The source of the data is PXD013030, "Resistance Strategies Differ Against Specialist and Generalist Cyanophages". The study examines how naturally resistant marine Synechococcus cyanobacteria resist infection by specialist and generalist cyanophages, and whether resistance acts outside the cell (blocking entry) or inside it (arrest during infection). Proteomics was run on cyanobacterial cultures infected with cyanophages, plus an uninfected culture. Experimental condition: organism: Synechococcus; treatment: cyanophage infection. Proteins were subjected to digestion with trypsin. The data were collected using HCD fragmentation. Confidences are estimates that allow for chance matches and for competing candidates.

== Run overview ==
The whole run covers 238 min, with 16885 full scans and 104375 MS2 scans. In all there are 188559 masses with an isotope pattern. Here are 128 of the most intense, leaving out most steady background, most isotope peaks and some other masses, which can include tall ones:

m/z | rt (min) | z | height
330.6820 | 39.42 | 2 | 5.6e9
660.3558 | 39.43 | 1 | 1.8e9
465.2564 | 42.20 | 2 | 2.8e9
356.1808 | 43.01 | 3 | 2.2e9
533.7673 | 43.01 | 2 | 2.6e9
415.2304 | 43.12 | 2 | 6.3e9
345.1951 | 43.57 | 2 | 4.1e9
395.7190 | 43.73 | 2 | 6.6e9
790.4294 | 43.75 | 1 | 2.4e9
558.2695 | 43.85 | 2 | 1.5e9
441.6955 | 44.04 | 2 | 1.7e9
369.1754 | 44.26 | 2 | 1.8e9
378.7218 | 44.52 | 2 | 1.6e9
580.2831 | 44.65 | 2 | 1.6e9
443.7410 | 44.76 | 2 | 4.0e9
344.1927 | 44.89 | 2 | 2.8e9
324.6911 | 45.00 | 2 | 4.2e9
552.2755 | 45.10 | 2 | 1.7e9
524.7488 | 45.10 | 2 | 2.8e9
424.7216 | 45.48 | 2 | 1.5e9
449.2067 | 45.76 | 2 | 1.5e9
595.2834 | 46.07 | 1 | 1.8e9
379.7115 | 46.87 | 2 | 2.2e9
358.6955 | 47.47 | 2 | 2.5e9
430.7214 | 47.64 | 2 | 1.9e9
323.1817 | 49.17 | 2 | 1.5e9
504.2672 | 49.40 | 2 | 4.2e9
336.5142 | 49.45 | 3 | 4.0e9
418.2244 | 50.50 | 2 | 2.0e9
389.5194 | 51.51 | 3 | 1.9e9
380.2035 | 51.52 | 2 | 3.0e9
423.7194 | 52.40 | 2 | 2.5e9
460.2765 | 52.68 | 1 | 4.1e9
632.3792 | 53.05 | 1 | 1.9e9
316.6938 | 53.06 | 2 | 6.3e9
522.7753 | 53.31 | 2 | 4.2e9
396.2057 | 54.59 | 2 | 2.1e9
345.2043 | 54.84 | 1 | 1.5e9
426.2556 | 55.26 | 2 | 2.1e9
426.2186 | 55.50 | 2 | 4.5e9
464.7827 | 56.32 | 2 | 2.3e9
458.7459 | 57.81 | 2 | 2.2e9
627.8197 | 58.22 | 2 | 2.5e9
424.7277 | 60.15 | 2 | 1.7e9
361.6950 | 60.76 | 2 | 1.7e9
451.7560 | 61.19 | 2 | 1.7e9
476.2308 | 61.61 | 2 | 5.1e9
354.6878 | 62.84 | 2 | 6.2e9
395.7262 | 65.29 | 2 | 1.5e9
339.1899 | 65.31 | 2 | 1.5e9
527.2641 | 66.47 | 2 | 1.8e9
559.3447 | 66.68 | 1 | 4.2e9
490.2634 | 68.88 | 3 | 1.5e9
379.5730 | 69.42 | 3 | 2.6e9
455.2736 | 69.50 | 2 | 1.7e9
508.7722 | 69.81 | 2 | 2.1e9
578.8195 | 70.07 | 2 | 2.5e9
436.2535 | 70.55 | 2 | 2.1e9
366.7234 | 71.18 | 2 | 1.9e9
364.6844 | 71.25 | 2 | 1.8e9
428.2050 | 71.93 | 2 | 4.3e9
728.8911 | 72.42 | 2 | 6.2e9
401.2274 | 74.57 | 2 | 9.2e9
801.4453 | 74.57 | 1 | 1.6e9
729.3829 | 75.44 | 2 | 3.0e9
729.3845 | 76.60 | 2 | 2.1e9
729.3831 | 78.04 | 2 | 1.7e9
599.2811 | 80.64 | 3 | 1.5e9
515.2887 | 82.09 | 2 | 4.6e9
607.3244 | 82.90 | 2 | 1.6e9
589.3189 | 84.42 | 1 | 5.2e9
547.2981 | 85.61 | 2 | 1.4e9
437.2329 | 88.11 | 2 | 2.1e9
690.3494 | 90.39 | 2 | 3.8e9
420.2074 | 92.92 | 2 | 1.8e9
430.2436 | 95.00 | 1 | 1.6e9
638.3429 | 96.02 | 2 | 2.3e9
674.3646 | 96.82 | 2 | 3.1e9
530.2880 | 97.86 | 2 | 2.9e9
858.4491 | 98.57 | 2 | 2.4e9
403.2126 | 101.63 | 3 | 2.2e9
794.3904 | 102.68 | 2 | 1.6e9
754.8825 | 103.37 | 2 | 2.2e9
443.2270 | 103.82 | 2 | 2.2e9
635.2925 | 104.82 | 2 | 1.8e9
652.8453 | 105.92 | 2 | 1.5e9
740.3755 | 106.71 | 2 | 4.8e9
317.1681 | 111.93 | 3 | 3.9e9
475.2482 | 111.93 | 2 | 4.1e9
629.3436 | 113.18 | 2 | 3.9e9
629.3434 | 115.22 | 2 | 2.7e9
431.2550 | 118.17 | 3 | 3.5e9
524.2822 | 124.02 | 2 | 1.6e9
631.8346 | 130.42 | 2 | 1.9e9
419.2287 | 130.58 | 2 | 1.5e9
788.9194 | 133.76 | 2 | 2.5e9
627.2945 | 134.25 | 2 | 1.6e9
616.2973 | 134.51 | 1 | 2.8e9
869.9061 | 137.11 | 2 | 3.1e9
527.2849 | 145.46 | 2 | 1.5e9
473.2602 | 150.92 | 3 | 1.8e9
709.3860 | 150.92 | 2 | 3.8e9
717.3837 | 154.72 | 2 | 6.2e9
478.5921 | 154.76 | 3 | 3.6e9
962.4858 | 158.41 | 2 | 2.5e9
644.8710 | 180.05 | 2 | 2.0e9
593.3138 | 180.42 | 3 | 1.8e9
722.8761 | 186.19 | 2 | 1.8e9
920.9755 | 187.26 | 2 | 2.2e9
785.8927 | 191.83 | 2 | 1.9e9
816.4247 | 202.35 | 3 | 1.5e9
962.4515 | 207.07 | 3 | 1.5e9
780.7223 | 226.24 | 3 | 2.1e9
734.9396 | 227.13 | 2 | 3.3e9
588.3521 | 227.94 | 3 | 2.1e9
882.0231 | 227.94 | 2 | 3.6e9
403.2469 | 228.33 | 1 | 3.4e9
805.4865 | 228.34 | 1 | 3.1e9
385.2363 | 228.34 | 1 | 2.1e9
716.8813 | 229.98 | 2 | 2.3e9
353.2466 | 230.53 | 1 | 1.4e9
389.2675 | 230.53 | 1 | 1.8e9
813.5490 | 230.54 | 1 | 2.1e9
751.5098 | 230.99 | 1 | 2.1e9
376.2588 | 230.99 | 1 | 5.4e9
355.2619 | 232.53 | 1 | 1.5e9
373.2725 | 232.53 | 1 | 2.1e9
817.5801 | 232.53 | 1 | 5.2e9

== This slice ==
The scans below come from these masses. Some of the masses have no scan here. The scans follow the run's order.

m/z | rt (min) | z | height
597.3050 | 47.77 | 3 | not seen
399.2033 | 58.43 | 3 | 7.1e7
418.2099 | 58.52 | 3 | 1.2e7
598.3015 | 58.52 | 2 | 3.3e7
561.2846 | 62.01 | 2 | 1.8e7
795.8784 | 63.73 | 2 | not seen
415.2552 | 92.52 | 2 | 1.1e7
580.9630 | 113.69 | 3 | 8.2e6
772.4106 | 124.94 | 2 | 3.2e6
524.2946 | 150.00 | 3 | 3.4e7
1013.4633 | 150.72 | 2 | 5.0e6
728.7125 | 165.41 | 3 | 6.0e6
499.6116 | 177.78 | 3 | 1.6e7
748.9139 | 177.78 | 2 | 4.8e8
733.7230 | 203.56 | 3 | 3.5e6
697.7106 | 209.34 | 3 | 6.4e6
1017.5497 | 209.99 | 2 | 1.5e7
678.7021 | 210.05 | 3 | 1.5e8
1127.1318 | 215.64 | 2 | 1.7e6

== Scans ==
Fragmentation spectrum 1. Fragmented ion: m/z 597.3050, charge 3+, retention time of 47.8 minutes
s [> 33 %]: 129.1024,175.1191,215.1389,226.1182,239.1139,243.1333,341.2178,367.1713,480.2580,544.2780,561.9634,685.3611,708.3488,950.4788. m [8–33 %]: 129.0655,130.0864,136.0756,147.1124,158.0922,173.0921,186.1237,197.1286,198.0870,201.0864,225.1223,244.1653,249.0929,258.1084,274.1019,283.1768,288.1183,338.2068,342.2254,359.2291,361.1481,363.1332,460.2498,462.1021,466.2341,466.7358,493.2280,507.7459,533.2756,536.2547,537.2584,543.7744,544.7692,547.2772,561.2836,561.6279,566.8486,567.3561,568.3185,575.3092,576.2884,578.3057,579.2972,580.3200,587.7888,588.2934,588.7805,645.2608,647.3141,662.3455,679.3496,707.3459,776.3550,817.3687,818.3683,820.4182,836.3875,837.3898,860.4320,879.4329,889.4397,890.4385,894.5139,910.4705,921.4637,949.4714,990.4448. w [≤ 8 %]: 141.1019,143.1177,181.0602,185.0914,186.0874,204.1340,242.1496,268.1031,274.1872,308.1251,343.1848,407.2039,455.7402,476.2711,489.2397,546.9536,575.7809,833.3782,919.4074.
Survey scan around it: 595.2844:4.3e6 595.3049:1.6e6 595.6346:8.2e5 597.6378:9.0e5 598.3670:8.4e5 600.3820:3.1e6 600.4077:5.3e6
Sequences that fit: none found

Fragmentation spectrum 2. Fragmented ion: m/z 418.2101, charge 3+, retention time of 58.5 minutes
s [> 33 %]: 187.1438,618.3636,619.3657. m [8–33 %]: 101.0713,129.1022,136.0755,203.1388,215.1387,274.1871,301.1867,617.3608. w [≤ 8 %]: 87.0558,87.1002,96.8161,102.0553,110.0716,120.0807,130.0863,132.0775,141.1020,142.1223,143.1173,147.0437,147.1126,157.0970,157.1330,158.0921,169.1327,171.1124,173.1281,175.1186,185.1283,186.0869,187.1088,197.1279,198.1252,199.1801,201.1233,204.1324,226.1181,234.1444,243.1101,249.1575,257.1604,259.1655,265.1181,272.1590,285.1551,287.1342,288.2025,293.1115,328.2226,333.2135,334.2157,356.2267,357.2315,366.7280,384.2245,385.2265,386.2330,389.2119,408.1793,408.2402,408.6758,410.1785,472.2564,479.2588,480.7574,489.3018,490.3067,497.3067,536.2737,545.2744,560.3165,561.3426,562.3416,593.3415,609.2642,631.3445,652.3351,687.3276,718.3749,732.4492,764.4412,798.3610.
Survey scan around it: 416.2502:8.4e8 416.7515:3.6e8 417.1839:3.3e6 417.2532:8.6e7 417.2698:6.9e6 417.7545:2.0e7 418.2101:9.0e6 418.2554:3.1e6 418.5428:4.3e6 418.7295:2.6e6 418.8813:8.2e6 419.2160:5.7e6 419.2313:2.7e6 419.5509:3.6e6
Sequences that fit:
1. YEGK[Carbamidomethyl]SELDVR (confidence 0.40)
2. none of these (confidence 0.60)
Annotated peaks: 102.0553 = imm E, 136.0755 = imm Y, 158.0921 = y1-NH3, 175.1186 = y1, 257.1604 = y2-NH3, 265.1181 = a2, 274.1871 = y2, 293.1115 = b2, 389.2119 = y3, 480.7574 = y8++, 536.2737 = y9-H2O++, 545.2744 = y9++, 631.3445 = y5, 718.3749 = y6

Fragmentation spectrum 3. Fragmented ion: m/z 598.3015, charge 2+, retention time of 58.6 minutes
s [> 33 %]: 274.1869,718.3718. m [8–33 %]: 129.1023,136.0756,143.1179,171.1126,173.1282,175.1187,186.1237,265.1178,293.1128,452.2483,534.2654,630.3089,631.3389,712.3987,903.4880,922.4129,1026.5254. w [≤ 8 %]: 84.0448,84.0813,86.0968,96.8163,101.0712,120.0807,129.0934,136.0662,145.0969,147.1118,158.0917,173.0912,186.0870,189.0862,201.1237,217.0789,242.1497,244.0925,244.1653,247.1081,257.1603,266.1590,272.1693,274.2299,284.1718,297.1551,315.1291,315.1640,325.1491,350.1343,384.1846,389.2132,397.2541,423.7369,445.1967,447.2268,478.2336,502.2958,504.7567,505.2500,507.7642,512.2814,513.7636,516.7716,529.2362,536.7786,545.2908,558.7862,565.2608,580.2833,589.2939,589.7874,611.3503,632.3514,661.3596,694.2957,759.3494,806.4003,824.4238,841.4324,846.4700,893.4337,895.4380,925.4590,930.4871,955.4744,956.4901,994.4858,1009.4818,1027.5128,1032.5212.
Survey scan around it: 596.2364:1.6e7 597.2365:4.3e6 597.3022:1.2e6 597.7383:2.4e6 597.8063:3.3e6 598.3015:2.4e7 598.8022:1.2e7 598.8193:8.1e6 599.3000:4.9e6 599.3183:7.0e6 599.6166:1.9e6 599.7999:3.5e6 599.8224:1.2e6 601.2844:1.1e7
Sequences that fit:
1. YEGKSELDVR (confidence 0.99)
Annotated peaks: 84.0448 = imm E-H2O, 84.0813 = imm K-NH3, 86.0968 = imm L/I, 136.0756 = imm Y, 158.0917 = y1-NH3, 175.1187 = y1, 186.1237 = internal-GK, 257.1603 = y2-NH3, 265.1178 = a2, 274.1869 = y2, 293.1128 = b2, 297.1551 = internal-EGK-H2O, 315.1640 = internal-EGK, 350.1343 = b3, 389.2132 = y3, 423.7369 = y7++, 452.2483 = y8++, 478.2336 = b4, 502.2958 = y4, 507.7642 = y9-H2O++, 516.7716 = y9++, 565.2608 = b5, 589.2939 = parent-H2O++, 589.7874 = parent-NH3++, 631.3389 = y5, 718.3718 = y6, 846.4700 = y7, 903.4880 = y8, 922.4129 = b8, 1032.5212 = y9

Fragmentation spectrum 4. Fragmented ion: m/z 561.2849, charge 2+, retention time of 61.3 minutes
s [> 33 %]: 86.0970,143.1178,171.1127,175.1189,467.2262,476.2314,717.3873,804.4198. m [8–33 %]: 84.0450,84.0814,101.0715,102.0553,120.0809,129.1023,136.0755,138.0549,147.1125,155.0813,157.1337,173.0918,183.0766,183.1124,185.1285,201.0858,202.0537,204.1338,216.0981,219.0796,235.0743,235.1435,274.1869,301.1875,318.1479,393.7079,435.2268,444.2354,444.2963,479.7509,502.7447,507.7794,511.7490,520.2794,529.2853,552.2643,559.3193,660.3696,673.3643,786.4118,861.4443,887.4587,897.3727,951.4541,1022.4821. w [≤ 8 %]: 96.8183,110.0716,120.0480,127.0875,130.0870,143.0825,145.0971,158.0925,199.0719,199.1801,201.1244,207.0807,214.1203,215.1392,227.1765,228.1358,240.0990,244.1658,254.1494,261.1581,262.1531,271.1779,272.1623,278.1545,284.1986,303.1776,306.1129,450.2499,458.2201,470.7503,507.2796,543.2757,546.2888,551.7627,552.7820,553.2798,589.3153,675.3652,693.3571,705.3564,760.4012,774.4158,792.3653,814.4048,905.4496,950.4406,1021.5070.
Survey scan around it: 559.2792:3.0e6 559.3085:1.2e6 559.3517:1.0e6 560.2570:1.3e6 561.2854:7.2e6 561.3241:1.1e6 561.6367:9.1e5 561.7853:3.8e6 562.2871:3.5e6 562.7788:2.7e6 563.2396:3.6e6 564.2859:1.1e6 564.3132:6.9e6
Sequences that fit:
1. VAM[Oxidation]SGTDGLVR (confidence 0.99)
Annotated peaks: 86.0970 = imm L/I, 143.1178 = a2, 158.0925 = y1-NH3, 171.1127 = b2, 175.1189 = y1, 207.0807 = internal-M[Oxidation]S-CO, 219.0796 = internal-AM[Oxidation], 235.0743 = internal-M[Oxidation]S, 254.1494 = b3-CH4SO, 274.1869 = y2, 306.1129 = internal-AM[Oxidation]S, 318.1479 = b3, 393.7079 = y8-H2O++, 444.2354 = y9-CH4SO++, 444.2963 = y4, 467.2262 = y9-H2O++, 476.2314 = y9++, 479.7509 = y10-CH4SO++, 502.7447 = y10-H2O++, 511.7490 = y10++, 529.2853 = parent-CH4SO++, 559.3193 = y5, 660.3696 = y6, 717.3873 = y7, 786.4118 = y8-H2O, 804.4198 = y8, 887.4587 = y9-CH4SO, 951.4541 = y9

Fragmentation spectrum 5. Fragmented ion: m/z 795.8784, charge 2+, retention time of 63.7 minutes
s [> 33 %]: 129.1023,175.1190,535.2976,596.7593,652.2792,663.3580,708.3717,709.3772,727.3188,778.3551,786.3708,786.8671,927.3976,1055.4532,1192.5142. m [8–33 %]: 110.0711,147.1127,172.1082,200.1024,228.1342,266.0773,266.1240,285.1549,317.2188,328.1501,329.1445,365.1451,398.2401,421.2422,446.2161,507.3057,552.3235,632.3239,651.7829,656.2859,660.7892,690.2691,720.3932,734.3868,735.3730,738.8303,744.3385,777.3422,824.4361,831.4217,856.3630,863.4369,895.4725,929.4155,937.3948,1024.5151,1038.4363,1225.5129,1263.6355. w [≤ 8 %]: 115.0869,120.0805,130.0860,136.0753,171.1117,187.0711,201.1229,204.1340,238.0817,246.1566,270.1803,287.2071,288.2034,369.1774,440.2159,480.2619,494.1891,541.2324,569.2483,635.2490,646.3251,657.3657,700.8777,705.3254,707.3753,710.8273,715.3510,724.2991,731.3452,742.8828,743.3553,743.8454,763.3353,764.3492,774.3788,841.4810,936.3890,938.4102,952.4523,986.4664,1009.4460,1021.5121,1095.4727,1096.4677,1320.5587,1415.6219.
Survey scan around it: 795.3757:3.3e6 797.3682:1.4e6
Sequences that fit:
1. LGVQHQAEASC[Carbamidomethyl]YAR isolated at M+1 (confidence 0.99)
Annotated peaks: 110.0711 = imm H, 136.0753 = imm Y, 171.1117 = b2, 172.1082 = internal-QA-CO, 175.1190 = y1, 200.1024 = internal-QA, 228.1342 = internal-VQ, 246.1566 = y2, 266.1240 = internal-QH, 270.1803 = b3, 285.1549 = internal-GVQ, 329.1445 = internal-QAE, 398.2401 = b4, 507.3057 = a5, 535.2976 = b5, 569.2483 = y4, 596.7593 = y10++, 646.3251 = b6-NH3, 651.7829 = y11-H2O++, 652.2792 = y11-NH3++, 656.2859 = y5, 660.7892 = y11++, 663.3580 = b6, 727.3188 = y6, 734.3868 = b7, 738.8303 = y13++, 786.3708 = parent-H2O++, 786.8671 = parent-NH3++, 856.3630 = y7, 863.4369 = b8, 927.3976 = y8, 1021.5121 = b10, 1038.4363 = y9-NH3, 1055.4532 = y9, 1192.5142 = y10, 1320.5587 = y11, 1415.6219 = b13

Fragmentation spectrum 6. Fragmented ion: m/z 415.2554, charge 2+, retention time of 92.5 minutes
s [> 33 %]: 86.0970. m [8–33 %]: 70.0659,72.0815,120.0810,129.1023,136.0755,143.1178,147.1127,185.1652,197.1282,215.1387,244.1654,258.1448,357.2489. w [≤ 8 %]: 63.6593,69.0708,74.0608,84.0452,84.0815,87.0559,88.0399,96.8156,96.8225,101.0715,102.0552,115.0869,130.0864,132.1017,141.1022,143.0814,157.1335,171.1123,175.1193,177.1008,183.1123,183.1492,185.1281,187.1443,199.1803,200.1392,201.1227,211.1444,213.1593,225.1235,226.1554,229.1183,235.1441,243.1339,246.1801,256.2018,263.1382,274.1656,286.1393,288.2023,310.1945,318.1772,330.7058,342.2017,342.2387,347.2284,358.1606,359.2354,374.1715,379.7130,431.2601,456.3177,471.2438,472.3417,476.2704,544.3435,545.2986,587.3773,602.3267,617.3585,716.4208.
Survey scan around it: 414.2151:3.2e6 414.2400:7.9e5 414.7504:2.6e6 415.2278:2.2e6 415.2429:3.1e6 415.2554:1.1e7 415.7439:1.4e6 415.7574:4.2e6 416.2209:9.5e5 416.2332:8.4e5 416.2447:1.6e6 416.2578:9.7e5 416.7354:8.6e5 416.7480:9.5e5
Sequences that fit:
1. IEDLIVK (confidence 0.99)
Annotated peaks: 72.0815 = imm V, 84.0452 = imm E-H2O, 84.0815 = imm K-NH3, 86.0970 = imm L/I, 88.0399 = imm D, 102.0552 = imm E, 129.1023 = y1-H2O, 130.0864 = y1-NH3, 147.1127 = y1, 185.1652 = internal-IV-CO, 201.1227 = internal-DL-CO, 213.1593 = internal-IV, 215.1387 = a2, 225.1235 = b2-H2O, 229.1183 = internal-DL, 243.1339 = b2, 246.1801 = y2, 342.2017 = internal-DLI, 342.2387 = y3-NH3, 358.1606 = b3, 471.2438 = b4, 472.3417 = y4, 587.3773 = y5, 716.4208 = y6

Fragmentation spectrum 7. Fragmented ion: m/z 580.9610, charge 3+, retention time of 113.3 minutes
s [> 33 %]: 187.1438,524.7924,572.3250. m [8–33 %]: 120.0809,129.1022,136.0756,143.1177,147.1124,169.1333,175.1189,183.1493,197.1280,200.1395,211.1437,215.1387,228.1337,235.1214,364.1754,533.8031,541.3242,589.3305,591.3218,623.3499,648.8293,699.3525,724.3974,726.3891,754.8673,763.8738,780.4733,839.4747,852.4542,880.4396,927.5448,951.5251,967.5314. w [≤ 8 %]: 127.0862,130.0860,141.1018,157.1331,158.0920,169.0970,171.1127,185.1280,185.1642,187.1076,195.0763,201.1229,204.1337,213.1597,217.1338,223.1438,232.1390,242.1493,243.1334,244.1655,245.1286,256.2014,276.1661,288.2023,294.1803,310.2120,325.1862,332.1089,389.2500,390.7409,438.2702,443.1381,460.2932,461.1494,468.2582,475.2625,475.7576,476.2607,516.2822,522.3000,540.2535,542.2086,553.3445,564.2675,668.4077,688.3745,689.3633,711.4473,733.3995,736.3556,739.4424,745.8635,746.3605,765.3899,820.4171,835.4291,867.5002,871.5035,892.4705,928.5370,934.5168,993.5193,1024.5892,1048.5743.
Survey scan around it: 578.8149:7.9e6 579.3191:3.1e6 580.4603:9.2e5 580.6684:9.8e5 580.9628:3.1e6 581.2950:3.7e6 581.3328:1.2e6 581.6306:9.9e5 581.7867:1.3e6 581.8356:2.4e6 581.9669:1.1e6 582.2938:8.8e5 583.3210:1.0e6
Sequences that fit:
1. TLETDDVQLHEATLR (confidence 0.99)
Annotated peaks: 158.0920 = y1-NH3, 175.1189 = y1, 187.1438 = a2, 197.1280 = b2-H2O, 200.1395 = internal-VQ-CO, 215.1387 = b2, 228.1337 = internal-VQ, 242.1493 = internal-QL, 243.1334 = internal-LE, 288.2023 = y2, 332.1089 = internal-TDD, 389.2500 = y3, 461.1494 = internal-ETDD, 475.2625 = y8-H2O++, 475.7576 = y8-NH3++, 524.7924 = y9-H2O++, 533.8031 = y9++, 589.3305 = y5, 591.3218 = y10++, 648.8293 = y11++, 699.3525 = y12++, 726.3891 = y6, 754.8673 = y13-H2O++, 763.8738 = y13++, 820.4171 = y14++, 839.4747 = y7, 967.5314 = y8

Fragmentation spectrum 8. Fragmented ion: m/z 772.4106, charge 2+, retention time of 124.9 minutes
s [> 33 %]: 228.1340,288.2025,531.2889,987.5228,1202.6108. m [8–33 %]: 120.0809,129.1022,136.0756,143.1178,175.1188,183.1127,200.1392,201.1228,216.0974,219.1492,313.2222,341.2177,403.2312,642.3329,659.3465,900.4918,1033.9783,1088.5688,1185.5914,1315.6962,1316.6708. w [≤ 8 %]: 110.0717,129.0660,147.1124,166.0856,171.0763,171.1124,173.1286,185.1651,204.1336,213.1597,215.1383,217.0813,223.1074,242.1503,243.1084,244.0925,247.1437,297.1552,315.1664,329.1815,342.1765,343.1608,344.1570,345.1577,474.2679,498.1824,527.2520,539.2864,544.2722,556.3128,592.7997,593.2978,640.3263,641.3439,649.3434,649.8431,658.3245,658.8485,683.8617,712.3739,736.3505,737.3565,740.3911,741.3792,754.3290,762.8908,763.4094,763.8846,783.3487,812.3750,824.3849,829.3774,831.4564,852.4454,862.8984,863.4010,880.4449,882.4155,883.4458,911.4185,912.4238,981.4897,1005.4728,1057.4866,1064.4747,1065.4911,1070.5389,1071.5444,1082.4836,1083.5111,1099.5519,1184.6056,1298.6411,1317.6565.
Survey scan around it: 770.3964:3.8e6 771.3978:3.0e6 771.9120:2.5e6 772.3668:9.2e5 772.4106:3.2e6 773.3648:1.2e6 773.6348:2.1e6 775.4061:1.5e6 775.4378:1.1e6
Sequences that fit: unknown
Several fragments fit a peptide of similar m/z: GAVINTSQLQGADLR, 2+, precursor 771.92. Ions: 129.0660 = b2, 175.1188 = y1, 228.1340 = b3, 288.2025 = y2, 341.2177 = b4, 403.2312 = y3, 474.2679 = y4, 531.2889 = y5, 556.3128 = b6, 659.3465 = y6, 900.4918 = y8, 987.5228 = y9, 1088.5688 = y10, 1202.6108 = y11, 1315.6962 = y12

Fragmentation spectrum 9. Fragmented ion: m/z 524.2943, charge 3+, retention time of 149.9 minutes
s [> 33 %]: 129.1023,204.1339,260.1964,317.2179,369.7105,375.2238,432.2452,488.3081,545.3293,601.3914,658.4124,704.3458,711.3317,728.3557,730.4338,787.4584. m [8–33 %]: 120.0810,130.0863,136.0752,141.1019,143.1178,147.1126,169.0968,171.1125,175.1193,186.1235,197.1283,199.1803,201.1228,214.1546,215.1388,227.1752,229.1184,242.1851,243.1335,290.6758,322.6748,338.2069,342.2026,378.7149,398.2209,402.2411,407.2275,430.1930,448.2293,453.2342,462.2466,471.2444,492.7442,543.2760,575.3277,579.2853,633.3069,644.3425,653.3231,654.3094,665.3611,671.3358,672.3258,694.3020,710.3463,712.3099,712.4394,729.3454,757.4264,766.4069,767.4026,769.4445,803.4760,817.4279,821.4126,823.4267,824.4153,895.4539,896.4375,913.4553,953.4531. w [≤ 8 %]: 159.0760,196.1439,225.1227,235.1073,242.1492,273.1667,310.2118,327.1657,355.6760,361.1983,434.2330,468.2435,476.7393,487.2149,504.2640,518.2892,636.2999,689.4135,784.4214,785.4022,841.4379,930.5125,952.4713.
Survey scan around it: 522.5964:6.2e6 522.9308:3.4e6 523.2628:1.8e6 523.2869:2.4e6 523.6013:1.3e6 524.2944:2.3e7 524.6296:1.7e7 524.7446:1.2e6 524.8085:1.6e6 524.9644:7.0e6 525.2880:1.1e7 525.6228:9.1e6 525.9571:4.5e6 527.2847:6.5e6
Sequences that fit:
1. QIKDE[Carbamidomethyl]GIELIDLK (confidence 0.45)
2. QIK[Carbamidomethyl]DEGIELIDLK (confidence 0.20)
3. QIKD[Carbamidomethyl]EGIELIDLK (confidence 0.10)
4. none of these (confidence 0.25)
Positional isomers that this scan does not fully resolve.
Annotated peaks for the leading candidate: 129.1023 = y1-H2O, 130.0863 = y1-NH3, 147.1126 = y1, 214.1546 = a2, 225.1227 = b2-NH3, 242.1492 = b2, 242.1851 = y2-H2O, 260.1964 = y2, 327.1657 = b5-H2O++, 342.2026 = internal-LID, 355.6760 = b6-H2O++, 375.2238 = y3, 430.1930 = internal-KDE[Carbamidomethyl], 468.2435 = b4-NH3, 471.2444 = internal-ELID, 476.7393 = b8-H2O++, 487.2149 = internal-KDE[Carbamidomethyl]G, 488.3081 = y4, 518.2892 = parent-H2O+++, 543.2760 = internal-IKDE[Carbamidomethyl], 601.3914 = y5, 653.3231 = b5-H2O, 654.3094 = b5-NH3, 665.3611 = y11++, 671.3358 = b5, 710.3463 = b6-H2O, 711.3317 = b6-NH3, 728.3557 = b6, 730.4338 = y6, 823.4267 = b7-H2O, 824.4153 = b7-NH3, 841.4379 = b7, 952.4713 = b8-H2O, 953.4531 = b8-NH3

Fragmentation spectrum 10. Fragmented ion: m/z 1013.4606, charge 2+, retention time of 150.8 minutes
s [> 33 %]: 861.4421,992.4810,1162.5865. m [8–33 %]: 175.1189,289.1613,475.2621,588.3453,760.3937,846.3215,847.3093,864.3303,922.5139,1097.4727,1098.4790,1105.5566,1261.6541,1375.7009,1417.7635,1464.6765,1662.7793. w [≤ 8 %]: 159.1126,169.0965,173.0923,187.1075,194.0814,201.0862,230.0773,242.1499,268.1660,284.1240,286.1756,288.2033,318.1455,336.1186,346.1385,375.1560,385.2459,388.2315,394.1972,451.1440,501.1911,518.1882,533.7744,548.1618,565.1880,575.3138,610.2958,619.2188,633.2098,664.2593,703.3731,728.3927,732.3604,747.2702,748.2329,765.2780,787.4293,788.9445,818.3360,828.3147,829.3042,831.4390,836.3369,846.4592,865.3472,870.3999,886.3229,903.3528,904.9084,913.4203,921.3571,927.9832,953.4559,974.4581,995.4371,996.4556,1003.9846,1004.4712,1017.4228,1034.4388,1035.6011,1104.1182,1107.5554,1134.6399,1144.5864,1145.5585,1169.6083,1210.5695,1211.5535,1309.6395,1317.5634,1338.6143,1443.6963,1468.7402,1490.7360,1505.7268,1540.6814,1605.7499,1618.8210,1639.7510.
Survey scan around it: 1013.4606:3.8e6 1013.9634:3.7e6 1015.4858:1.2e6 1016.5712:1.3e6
Sequences that fit:
1. EAYGDDNVGLMTGDLSVNR (confidence 0.99)
Annotated peaks: 159.1126 = internal-SV-CO, 169.0965 = internal-SV-H2O, 173.0923 = a2, 175.1189 = y1, 187.1075 = internal-SV, 201.0862 = b2, 230.0773 = internal-DN, 289.1613 = y2, 336.1186 = internal-YGD, 346.1385 = b3-H2O, 388.2315 = y3, 451.1440 = internal-YGDD, 475.2621 = y4, 518.1882 = b5-H2O, 588.3453 = y5, 633.2098 = b6-H2O, 703.3731 = y6, 760.3937 = y7, 836.3369 = a8, 846.3215 = b8-H2O, 847.3093 = b8-NH3, 861.4421 = y8, 864.3303 = b8, 903.3528 = b9-H2O, 904.9084 = y17-NH3++, 913.4203 = y17++, 921.3571 = b9, 992.4810 = y9, 1017.4228 = b10-NH3, 1034.4388 = b10, 1105.5566 = y10, 1144.5864 = y11-H2O, 1145.5585 = y11-NH3, 1162.5865 = y11, 1261.6541 = y12, 1375.7009 = y13, 1490.7360 = y14, 1605.7499 = y15, 1662.7793 = y16

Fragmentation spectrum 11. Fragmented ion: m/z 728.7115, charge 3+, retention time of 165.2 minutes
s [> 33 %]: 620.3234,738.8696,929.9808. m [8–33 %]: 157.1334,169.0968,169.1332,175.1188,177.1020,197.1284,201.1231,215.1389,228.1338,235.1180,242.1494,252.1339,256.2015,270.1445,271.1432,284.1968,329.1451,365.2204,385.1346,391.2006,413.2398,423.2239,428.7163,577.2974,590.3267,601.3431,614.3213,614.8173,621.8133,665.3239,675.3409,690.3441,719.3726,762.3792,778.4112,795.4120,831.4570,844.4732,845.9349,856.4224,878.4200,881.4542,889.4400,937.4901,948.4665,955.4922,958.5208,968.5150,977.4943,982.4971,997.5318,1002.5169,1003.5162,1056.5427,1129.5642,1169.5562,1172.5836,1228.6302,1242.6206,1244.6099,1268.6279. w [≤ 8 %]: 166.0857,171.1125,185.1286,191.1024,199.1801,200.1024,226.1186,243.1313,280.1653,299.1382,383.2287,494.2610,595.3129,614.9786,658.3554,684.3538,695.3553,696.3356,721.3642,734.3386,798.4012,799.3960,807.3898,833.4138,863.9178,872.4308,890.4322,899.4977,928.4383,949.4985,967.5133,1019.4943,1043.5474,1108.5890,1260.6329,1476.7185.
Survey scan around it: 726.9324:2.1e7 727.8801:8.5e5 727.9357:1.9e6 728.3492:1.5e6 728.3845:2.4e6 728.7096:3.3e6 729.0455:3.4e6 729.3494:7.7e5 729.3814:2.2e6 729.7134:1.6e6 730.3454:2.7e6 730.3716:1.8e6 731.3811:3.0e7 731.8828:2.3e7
Sequences that fit:
1. [Gln->pyro-Glu]-QTLPATLPHWTVHEQSISR (confidence 0.99)
Annotated peaks: 175.1188 = y1, 252.1339 = internal-PAT-H2O, 270.1445 = internal-PAT, 383.2287 = internal-TLPA, 423.2239 = b4, 428.7163 = y7++, 494.2610 = b5, 577.2974 = b6-H2O, 590.3267 = y5, 595.3129 = b6, 620.3234 = y16+++, 621.8133 = y10++, 690.3441 = y11++, 719.3726 = y6, 738.8696 = y12++, 795.4120 = y13++, 845.9349 = y14++, 856.4224 = y7, 881.4542 = y15++, 929.9808 = y16++, 937.4901 = y8-H2O, 955.4922 = y8, 1056.5427 = y9, 1242.6206 = y10

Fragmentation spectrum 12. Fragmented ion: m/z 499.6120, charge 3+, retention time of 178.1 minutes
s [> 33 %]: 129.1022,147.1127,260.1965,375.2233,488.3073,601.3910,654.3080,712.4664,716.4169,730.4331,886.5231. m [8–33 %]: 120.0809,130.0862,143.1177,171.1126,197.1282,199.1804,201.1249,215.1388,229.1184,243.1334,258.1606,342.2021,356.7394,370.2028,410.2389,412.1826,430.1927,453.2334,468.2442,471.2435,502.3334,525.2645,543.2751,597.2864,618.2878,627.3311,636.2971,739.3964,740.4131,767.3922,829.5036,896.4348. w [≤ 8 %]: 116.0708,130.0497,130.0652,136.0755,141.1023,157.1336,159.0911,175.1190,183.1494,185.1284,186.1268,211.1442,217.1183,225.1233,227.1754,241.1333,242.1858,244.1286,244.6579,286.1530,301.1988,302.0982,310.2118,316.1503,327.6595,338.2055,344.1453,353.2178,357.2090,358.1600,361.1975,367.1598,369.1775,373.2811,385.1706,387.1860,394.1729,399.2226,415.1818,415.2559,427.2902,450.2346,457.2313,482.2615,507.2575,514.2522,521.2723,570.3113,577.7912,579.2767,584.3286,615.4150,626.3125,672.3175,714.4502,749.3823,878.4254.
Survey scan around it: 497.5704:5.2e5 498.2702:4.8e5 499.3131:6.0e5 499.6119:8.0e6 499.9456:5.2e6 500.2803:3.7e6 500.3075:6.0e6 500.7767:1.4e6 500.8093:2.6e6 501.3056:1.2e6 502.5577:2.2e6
Sequences that fit:
1. [Gln->pyro-Glu]-QIKDEGIELIDLK (confidence 0.99)
Annotated peaks: 129.1022 = y1-H2O, 130.0862 = y1-NH3, 147.1127 = y1, 197.1282 = a2, 199.1804 = internal-LI-CO, 201.1249 = internal-ID-CO, 215.1388 = internal-IE-CO, 225.1233 = b2, 227.1754 = internal-LI, 229.1184 = internal-ID, 242.1858 = y2-H2O, 243.1334 = internal-IE, 244.1286 = internal-KD, 244.6579 = y4++, 260.1965 = y2, 301.1988 = y5++, 302.0982 = internal-DEG, 327.6595 = b6++, 342.2021 = internal-LID, 353.2178 = b3, 357.2090 = y3-H2O, 375.2233 = y3, 415.1818 = internal-DEGI, 430.1927 = internal-KDEG, 450.2346 = b4-H2O, 468.2442 = b4, 471.2435 = internal-ELID, 488.3073 = y4, 579.2767 = b5-H2O, 597.2864 = b5, 601.3910 = y5, 626.3125 = a6, 636.2971 = b6-H2O, 654.3080 = b6, 730.4331 = y6, 739.3964 = a7, 749.3823 = b7-H2O, 767.3922 = b7, 878.4254 = b8-H2O, 896.4348 = b8
Probable second peptide in the scan: IGIDLDLIK, 2+, precursor 500.31. Ions: 171.1126 = b2, 373.2811 = y3, 399.2226 = b4, 627.3311 = b6, 716.4169 = y6, 740.4131 = b7, 829.5036 = y7, 886.5231 = y8

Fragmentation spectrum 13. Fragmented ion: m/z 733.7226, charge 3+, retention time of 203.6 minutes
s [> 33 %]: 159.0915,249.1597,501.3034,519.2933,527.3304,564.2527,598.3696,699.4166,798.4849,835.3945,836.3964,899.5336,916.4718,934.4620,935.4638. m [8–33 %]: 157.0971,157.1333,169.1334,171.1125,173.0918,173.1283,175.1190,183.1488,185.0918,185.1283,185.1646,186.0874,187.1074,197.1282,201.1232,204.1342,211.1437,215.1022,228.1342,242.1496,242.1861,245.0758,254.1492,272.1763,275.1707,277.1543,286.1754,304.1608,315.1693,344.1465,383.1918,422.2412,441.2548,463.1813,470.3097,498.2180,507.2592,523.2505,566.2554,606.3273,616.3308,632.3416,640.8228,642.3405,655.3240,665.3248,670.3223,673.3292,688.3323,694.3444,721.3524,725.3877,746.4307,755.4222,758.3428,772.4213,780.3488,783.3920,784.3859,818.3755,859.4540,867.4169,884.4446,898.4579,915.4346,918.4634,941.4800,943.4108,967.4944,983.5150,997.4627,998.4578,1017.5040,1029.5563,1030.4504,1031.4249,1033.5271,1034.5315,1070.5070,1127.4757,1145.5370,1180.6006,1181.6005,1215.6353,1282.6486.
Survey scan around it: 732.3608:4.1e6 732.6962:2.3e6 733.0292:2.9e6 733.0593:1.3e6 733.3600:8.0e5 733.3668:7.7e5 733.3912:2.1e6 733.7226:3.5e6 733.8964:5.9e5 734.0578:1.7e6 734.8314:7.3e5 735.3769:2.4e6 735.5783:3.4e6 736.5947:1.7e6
Sequences that fit:
1. TALAADVQNVWLGSGVDPLGSK isolated at M+1 (confidence 0.99)
Annotated peaks: 159.0915 = imm W, 173.0918 = b2, 242.1496 = y5-H2O++, 286.1754 = b3, 383.1918 = internal-DPLG, 501.3034 = y5, 616.3308 = y6, 642.3405 = b7, 772.4213 = y8, 859.4540 = y9, 867.4169 = b9-NH3, 884.4446 = b9, 898.4579 = y10-H2O, 916.4718 = y10, 983.5150 = b10, 1029.5563 = y11, 1215.6353 = y12

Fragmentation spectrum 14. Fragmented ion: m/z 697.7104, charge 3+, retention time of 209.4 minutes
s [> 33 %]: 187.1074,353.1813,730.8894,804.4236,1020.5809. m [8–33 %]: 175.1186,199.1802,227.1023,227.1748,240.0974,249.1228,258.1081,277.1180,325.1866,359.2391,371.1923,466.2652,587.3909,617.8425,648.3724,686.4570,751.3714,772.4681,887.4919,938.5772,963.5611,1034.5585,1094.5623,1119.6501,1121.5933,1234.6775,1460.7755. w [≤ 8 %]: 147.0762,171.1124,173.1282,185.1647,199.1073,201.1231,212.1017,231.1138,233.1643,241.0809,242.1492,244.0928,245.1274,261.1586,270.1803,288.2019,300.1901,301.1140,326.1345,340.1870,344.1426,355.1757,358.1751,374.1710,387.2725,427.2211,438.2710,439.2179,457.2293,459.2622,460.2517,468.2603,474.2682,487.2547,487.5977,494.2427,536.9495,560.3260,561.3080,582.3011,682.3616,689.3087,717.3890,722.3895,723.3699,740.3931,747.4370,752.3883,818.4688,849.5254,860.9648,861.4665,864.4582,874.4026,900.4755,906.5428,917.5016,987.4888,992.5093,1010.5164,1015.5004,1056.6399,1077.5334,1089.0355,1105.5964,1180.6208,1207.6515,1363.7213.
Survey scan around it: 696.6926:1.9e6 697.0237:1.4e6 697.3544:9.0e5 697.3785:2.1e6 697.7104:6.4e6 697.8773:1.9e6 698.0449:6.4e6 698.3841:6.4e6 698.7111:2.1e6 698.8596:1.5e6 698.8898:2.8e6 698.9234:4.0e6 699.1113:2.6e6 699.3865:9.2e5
Sequences that fit:
1. EQIIFPEISFDK[Carbamidomethyl]IDAIR (confidence 0.70)
2. none of these (confidence 0.30)
Annotated peaks: 173.1282 = internal-IS-CO, 175.1186 = y1, 199.1073 = internal-PE-CO, 199.1802 = internal-II-CO, 201.1231 = internal-IS, 227.1023 = internal-PE, 227.1748 = internal-II, 233.1643 = internal-IF-CO, 240.0974 = b2-H2O, 241.0809 = b2-NH3, 242.1492 = internal-QI, 245.1274 = internal-FP, 258.1081 = b2, 261.1586 = internal-IF, 288.2019 = y2, 340.1870 = internal-PEI, 353.1813 = b3-H2O, 359.2391 = y3, 371.1923 = b3, 374.1710 = internal-FPE, 427.2211 = internal-PEIS, 466.2652 = b4-H2O, 474.2682 = y4, 487.2547 = internal-IFPE, 617.8425 = y10++, 682.3616 = y11++, 689.3087 = internal-PEISFD, 730.8894 = y12++, 772.4681 = y6, 804.4236 = y13++, 860.9648 = y14++, 861.4665 = y14++ 13C, 887.4919 = y7, 917.5016 = y15++, 1034.5585 = y8, 1121.5933 = y9, 1234.6775 = y10, 1363.7213 = y11, 1460.7755 = y12

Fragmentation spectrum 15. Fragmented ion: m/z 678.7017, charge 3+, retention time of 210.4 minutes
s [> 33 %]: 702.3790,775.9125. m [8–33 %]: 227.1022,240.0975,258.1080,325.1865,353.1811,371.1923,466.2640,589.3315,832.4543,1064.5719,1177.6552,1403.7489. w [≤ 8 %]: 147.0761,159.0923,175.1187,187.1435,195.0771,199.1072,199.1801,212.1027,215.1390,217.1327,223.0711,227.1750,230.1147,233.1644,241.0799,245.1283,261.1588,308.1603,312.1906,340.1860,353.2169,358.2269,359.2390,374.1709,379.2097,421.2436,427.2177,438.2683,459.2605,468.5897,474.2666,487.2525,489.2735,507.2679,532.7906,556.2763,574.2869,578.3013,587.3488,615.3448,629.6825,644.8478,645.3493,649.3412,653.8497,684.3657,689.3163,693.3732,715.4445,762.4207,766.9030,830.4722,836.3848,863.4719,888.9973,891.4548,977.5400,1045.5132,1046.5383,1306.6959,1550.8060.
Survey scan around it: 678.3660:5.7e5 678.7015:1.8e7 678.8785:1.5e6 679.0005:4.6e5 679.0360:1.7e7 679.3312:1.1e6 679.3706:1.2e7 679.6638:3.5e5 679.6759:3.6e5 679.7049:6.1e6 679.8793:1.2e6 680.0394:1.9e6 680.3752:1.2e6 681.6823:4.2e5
Sequences that fit:
1. EQIIFPEISFDKIDAIR (confidence 0.99)
Annotated peaks: 175.1187 = y1, 199.1072 = internal-PE-CO, 199.1801 = internal-II-CO, 217.1327 = internal-FP-CO, 227.1022 = internal-PE, 227.1750 = internal-II, 230.1147 = a2, 233.1644 = internal-IF-CO, 240.0975 = b2-H2O, 241.0799 = b2-NH3, 245.1283 = internal-FP, 258.1080 = b2, 261.1588 = internal-IF, 340.1860 = internal-PEI, 353.1811 = b3-H2O, 358.2269 = y6++, 359.2390 = y3, 371.1923 = b3, 374.1709 = internal-FPE, 427.2177 = internal-PEIS, 466.2640 = b4-H2O, 474.2666 = y4, 487.2525 = internal-IFPE, 489.2735 = y8++, 532.7906 = y9++, 574.2869 = internal-PEISF, 587.3488 = y5, 589.3315 = y10++, 644.8478 = y11-H2O++, 645.3493 = y11-H2O++ 13C, 653.8497 = y11++, 689.3163 = internal-PEISFD, 693.3732 = y12-H2O++, 702.3790 = y12++, 715.4445 = y6, 766.9030 = y13-H2O++, 775.9125 = y13++, 830.4722 = y7, 832.4543 = y14++, 888.9973 = y15++, 977.5400 = y8, 1064.5719 = y9, 1177.6552 = y10, 1306.6959 = y11, 1403.7489 = y12, 1550.8060 = y13

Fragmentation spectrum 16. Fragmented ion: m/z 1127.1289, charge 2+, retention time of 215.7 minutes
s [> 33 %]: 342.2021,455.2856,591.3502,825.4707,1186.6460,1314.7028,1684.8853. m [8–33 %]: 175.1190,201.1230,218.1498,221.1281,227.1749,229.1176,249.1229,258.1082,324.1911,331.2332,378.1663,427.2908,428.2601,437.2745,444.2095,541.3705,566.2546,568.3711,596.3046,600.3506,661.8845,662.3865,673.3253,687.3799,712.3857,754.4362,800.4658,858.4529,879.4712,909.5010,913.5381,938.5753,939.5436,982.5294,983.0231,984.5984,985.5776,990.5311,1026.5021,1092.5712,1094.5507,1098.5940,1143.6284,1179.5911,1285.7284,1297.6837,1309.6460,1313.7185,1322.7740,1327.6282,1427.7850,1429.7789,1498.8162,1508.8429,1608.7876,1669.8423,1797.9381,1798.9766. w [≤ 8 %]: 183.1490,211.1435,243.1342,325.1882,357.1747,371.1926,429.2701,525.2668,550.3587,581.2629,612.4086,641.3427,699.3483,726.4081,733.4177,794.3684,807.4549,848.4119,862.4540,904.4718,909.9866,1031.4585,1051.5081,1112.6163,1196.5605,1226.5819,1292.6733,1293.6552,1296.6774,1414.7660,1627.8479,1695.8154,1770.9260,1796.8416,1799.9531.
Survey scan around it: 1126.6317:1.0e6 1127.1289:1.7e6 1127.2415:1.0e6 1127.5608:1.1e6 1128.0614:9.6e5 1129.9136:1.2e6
Sequences that fit:
1. EVLLLGEAIQPVQEAAPYLAK isolated at M+1 (confidence 0.99)
Annotated peaks: 201.1230 = a2, 218.1498 = y2, 227.1749 = internal-LL, 229.1176 = b2, 258.1082 = internal-QE, 324.1911 = b3-H2O, 325.1882 = internal-QPV, 331.2332 = y3, 342.2021 = b3, 357.1747 = internal-VQE, 371.1926 = internal-LGEA, 427.2908 = a4, 437.2745 = b4-H2O, 455.2856 = b4, 525.2668 = internal-PVQEA, 550.3587 = b5-H2O, 568.3711 = b5, 591.3502 = y5, 596.3046 = internal-PVQEAA, 662.3865 = y6, 733.4177 = y7, 754.4362 = b7, 807.4549 = b8-H2O, 825.4707 = b8, 990.5311 = y9, 1186.6460 = y11, 1297.6837 = y12-NH3, 1314.7028 = y12, 1427.7850 = y13, 1498.8162 = y14, 1684.8853 = y16

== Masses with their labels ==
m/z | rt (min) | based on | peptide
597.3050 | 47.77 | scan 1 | unlabelled
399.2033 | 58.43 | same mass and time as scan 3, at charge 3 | YEGKSELDVR
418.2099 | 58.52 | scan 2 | YEGK[Carbamidomethyl]SELDVR (only a guess)
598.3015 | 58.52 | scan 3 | YEGKSELDVR
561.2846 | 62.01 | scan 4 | VAM[Oxidation]SGTDGLVR
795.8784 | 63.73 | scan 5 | LGVQHQAEASC[Carbamidomethyl]YAR isolated at M+1
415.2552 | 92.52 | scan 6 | IEDLIVK
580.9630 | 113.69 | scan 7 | TLETDDVQLHEATLR
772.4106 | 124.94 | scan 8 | unlabelled
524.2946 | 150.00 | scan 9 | QIKDE[Carbamidomethyl]GIELIDLK (only a guess)
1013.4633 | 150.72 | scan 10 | EAYGDDNVGLMTGDLSVNR
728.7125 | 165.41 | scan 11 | [Gln->pyro-Glu]-QTLPATLPHWTVHEQSISR
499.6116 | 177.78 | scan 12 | [Gln->pyro-Glu]-QIKDEGIELIDLK
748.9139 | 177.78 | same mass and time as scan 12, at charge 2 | [Gln->pyro-Glu]-QIKDEGIELIDLK
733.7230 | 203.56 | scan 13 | TALAADVQNVWLGSGVDPLGSK isolated at M+1
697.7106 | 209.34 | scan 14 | EQIIFPEISFDK[Carbamidomethyl]IDAIR (uncertain)
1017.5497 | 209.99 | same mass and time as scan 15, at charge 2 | EQIIFPEISFDKIDAIR
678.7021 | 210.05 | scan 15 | EQIIFPEISFDKIDAIR
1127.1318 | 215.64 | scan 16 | EVLLLGEAIQPVQEAAPYLAK isolated at M+1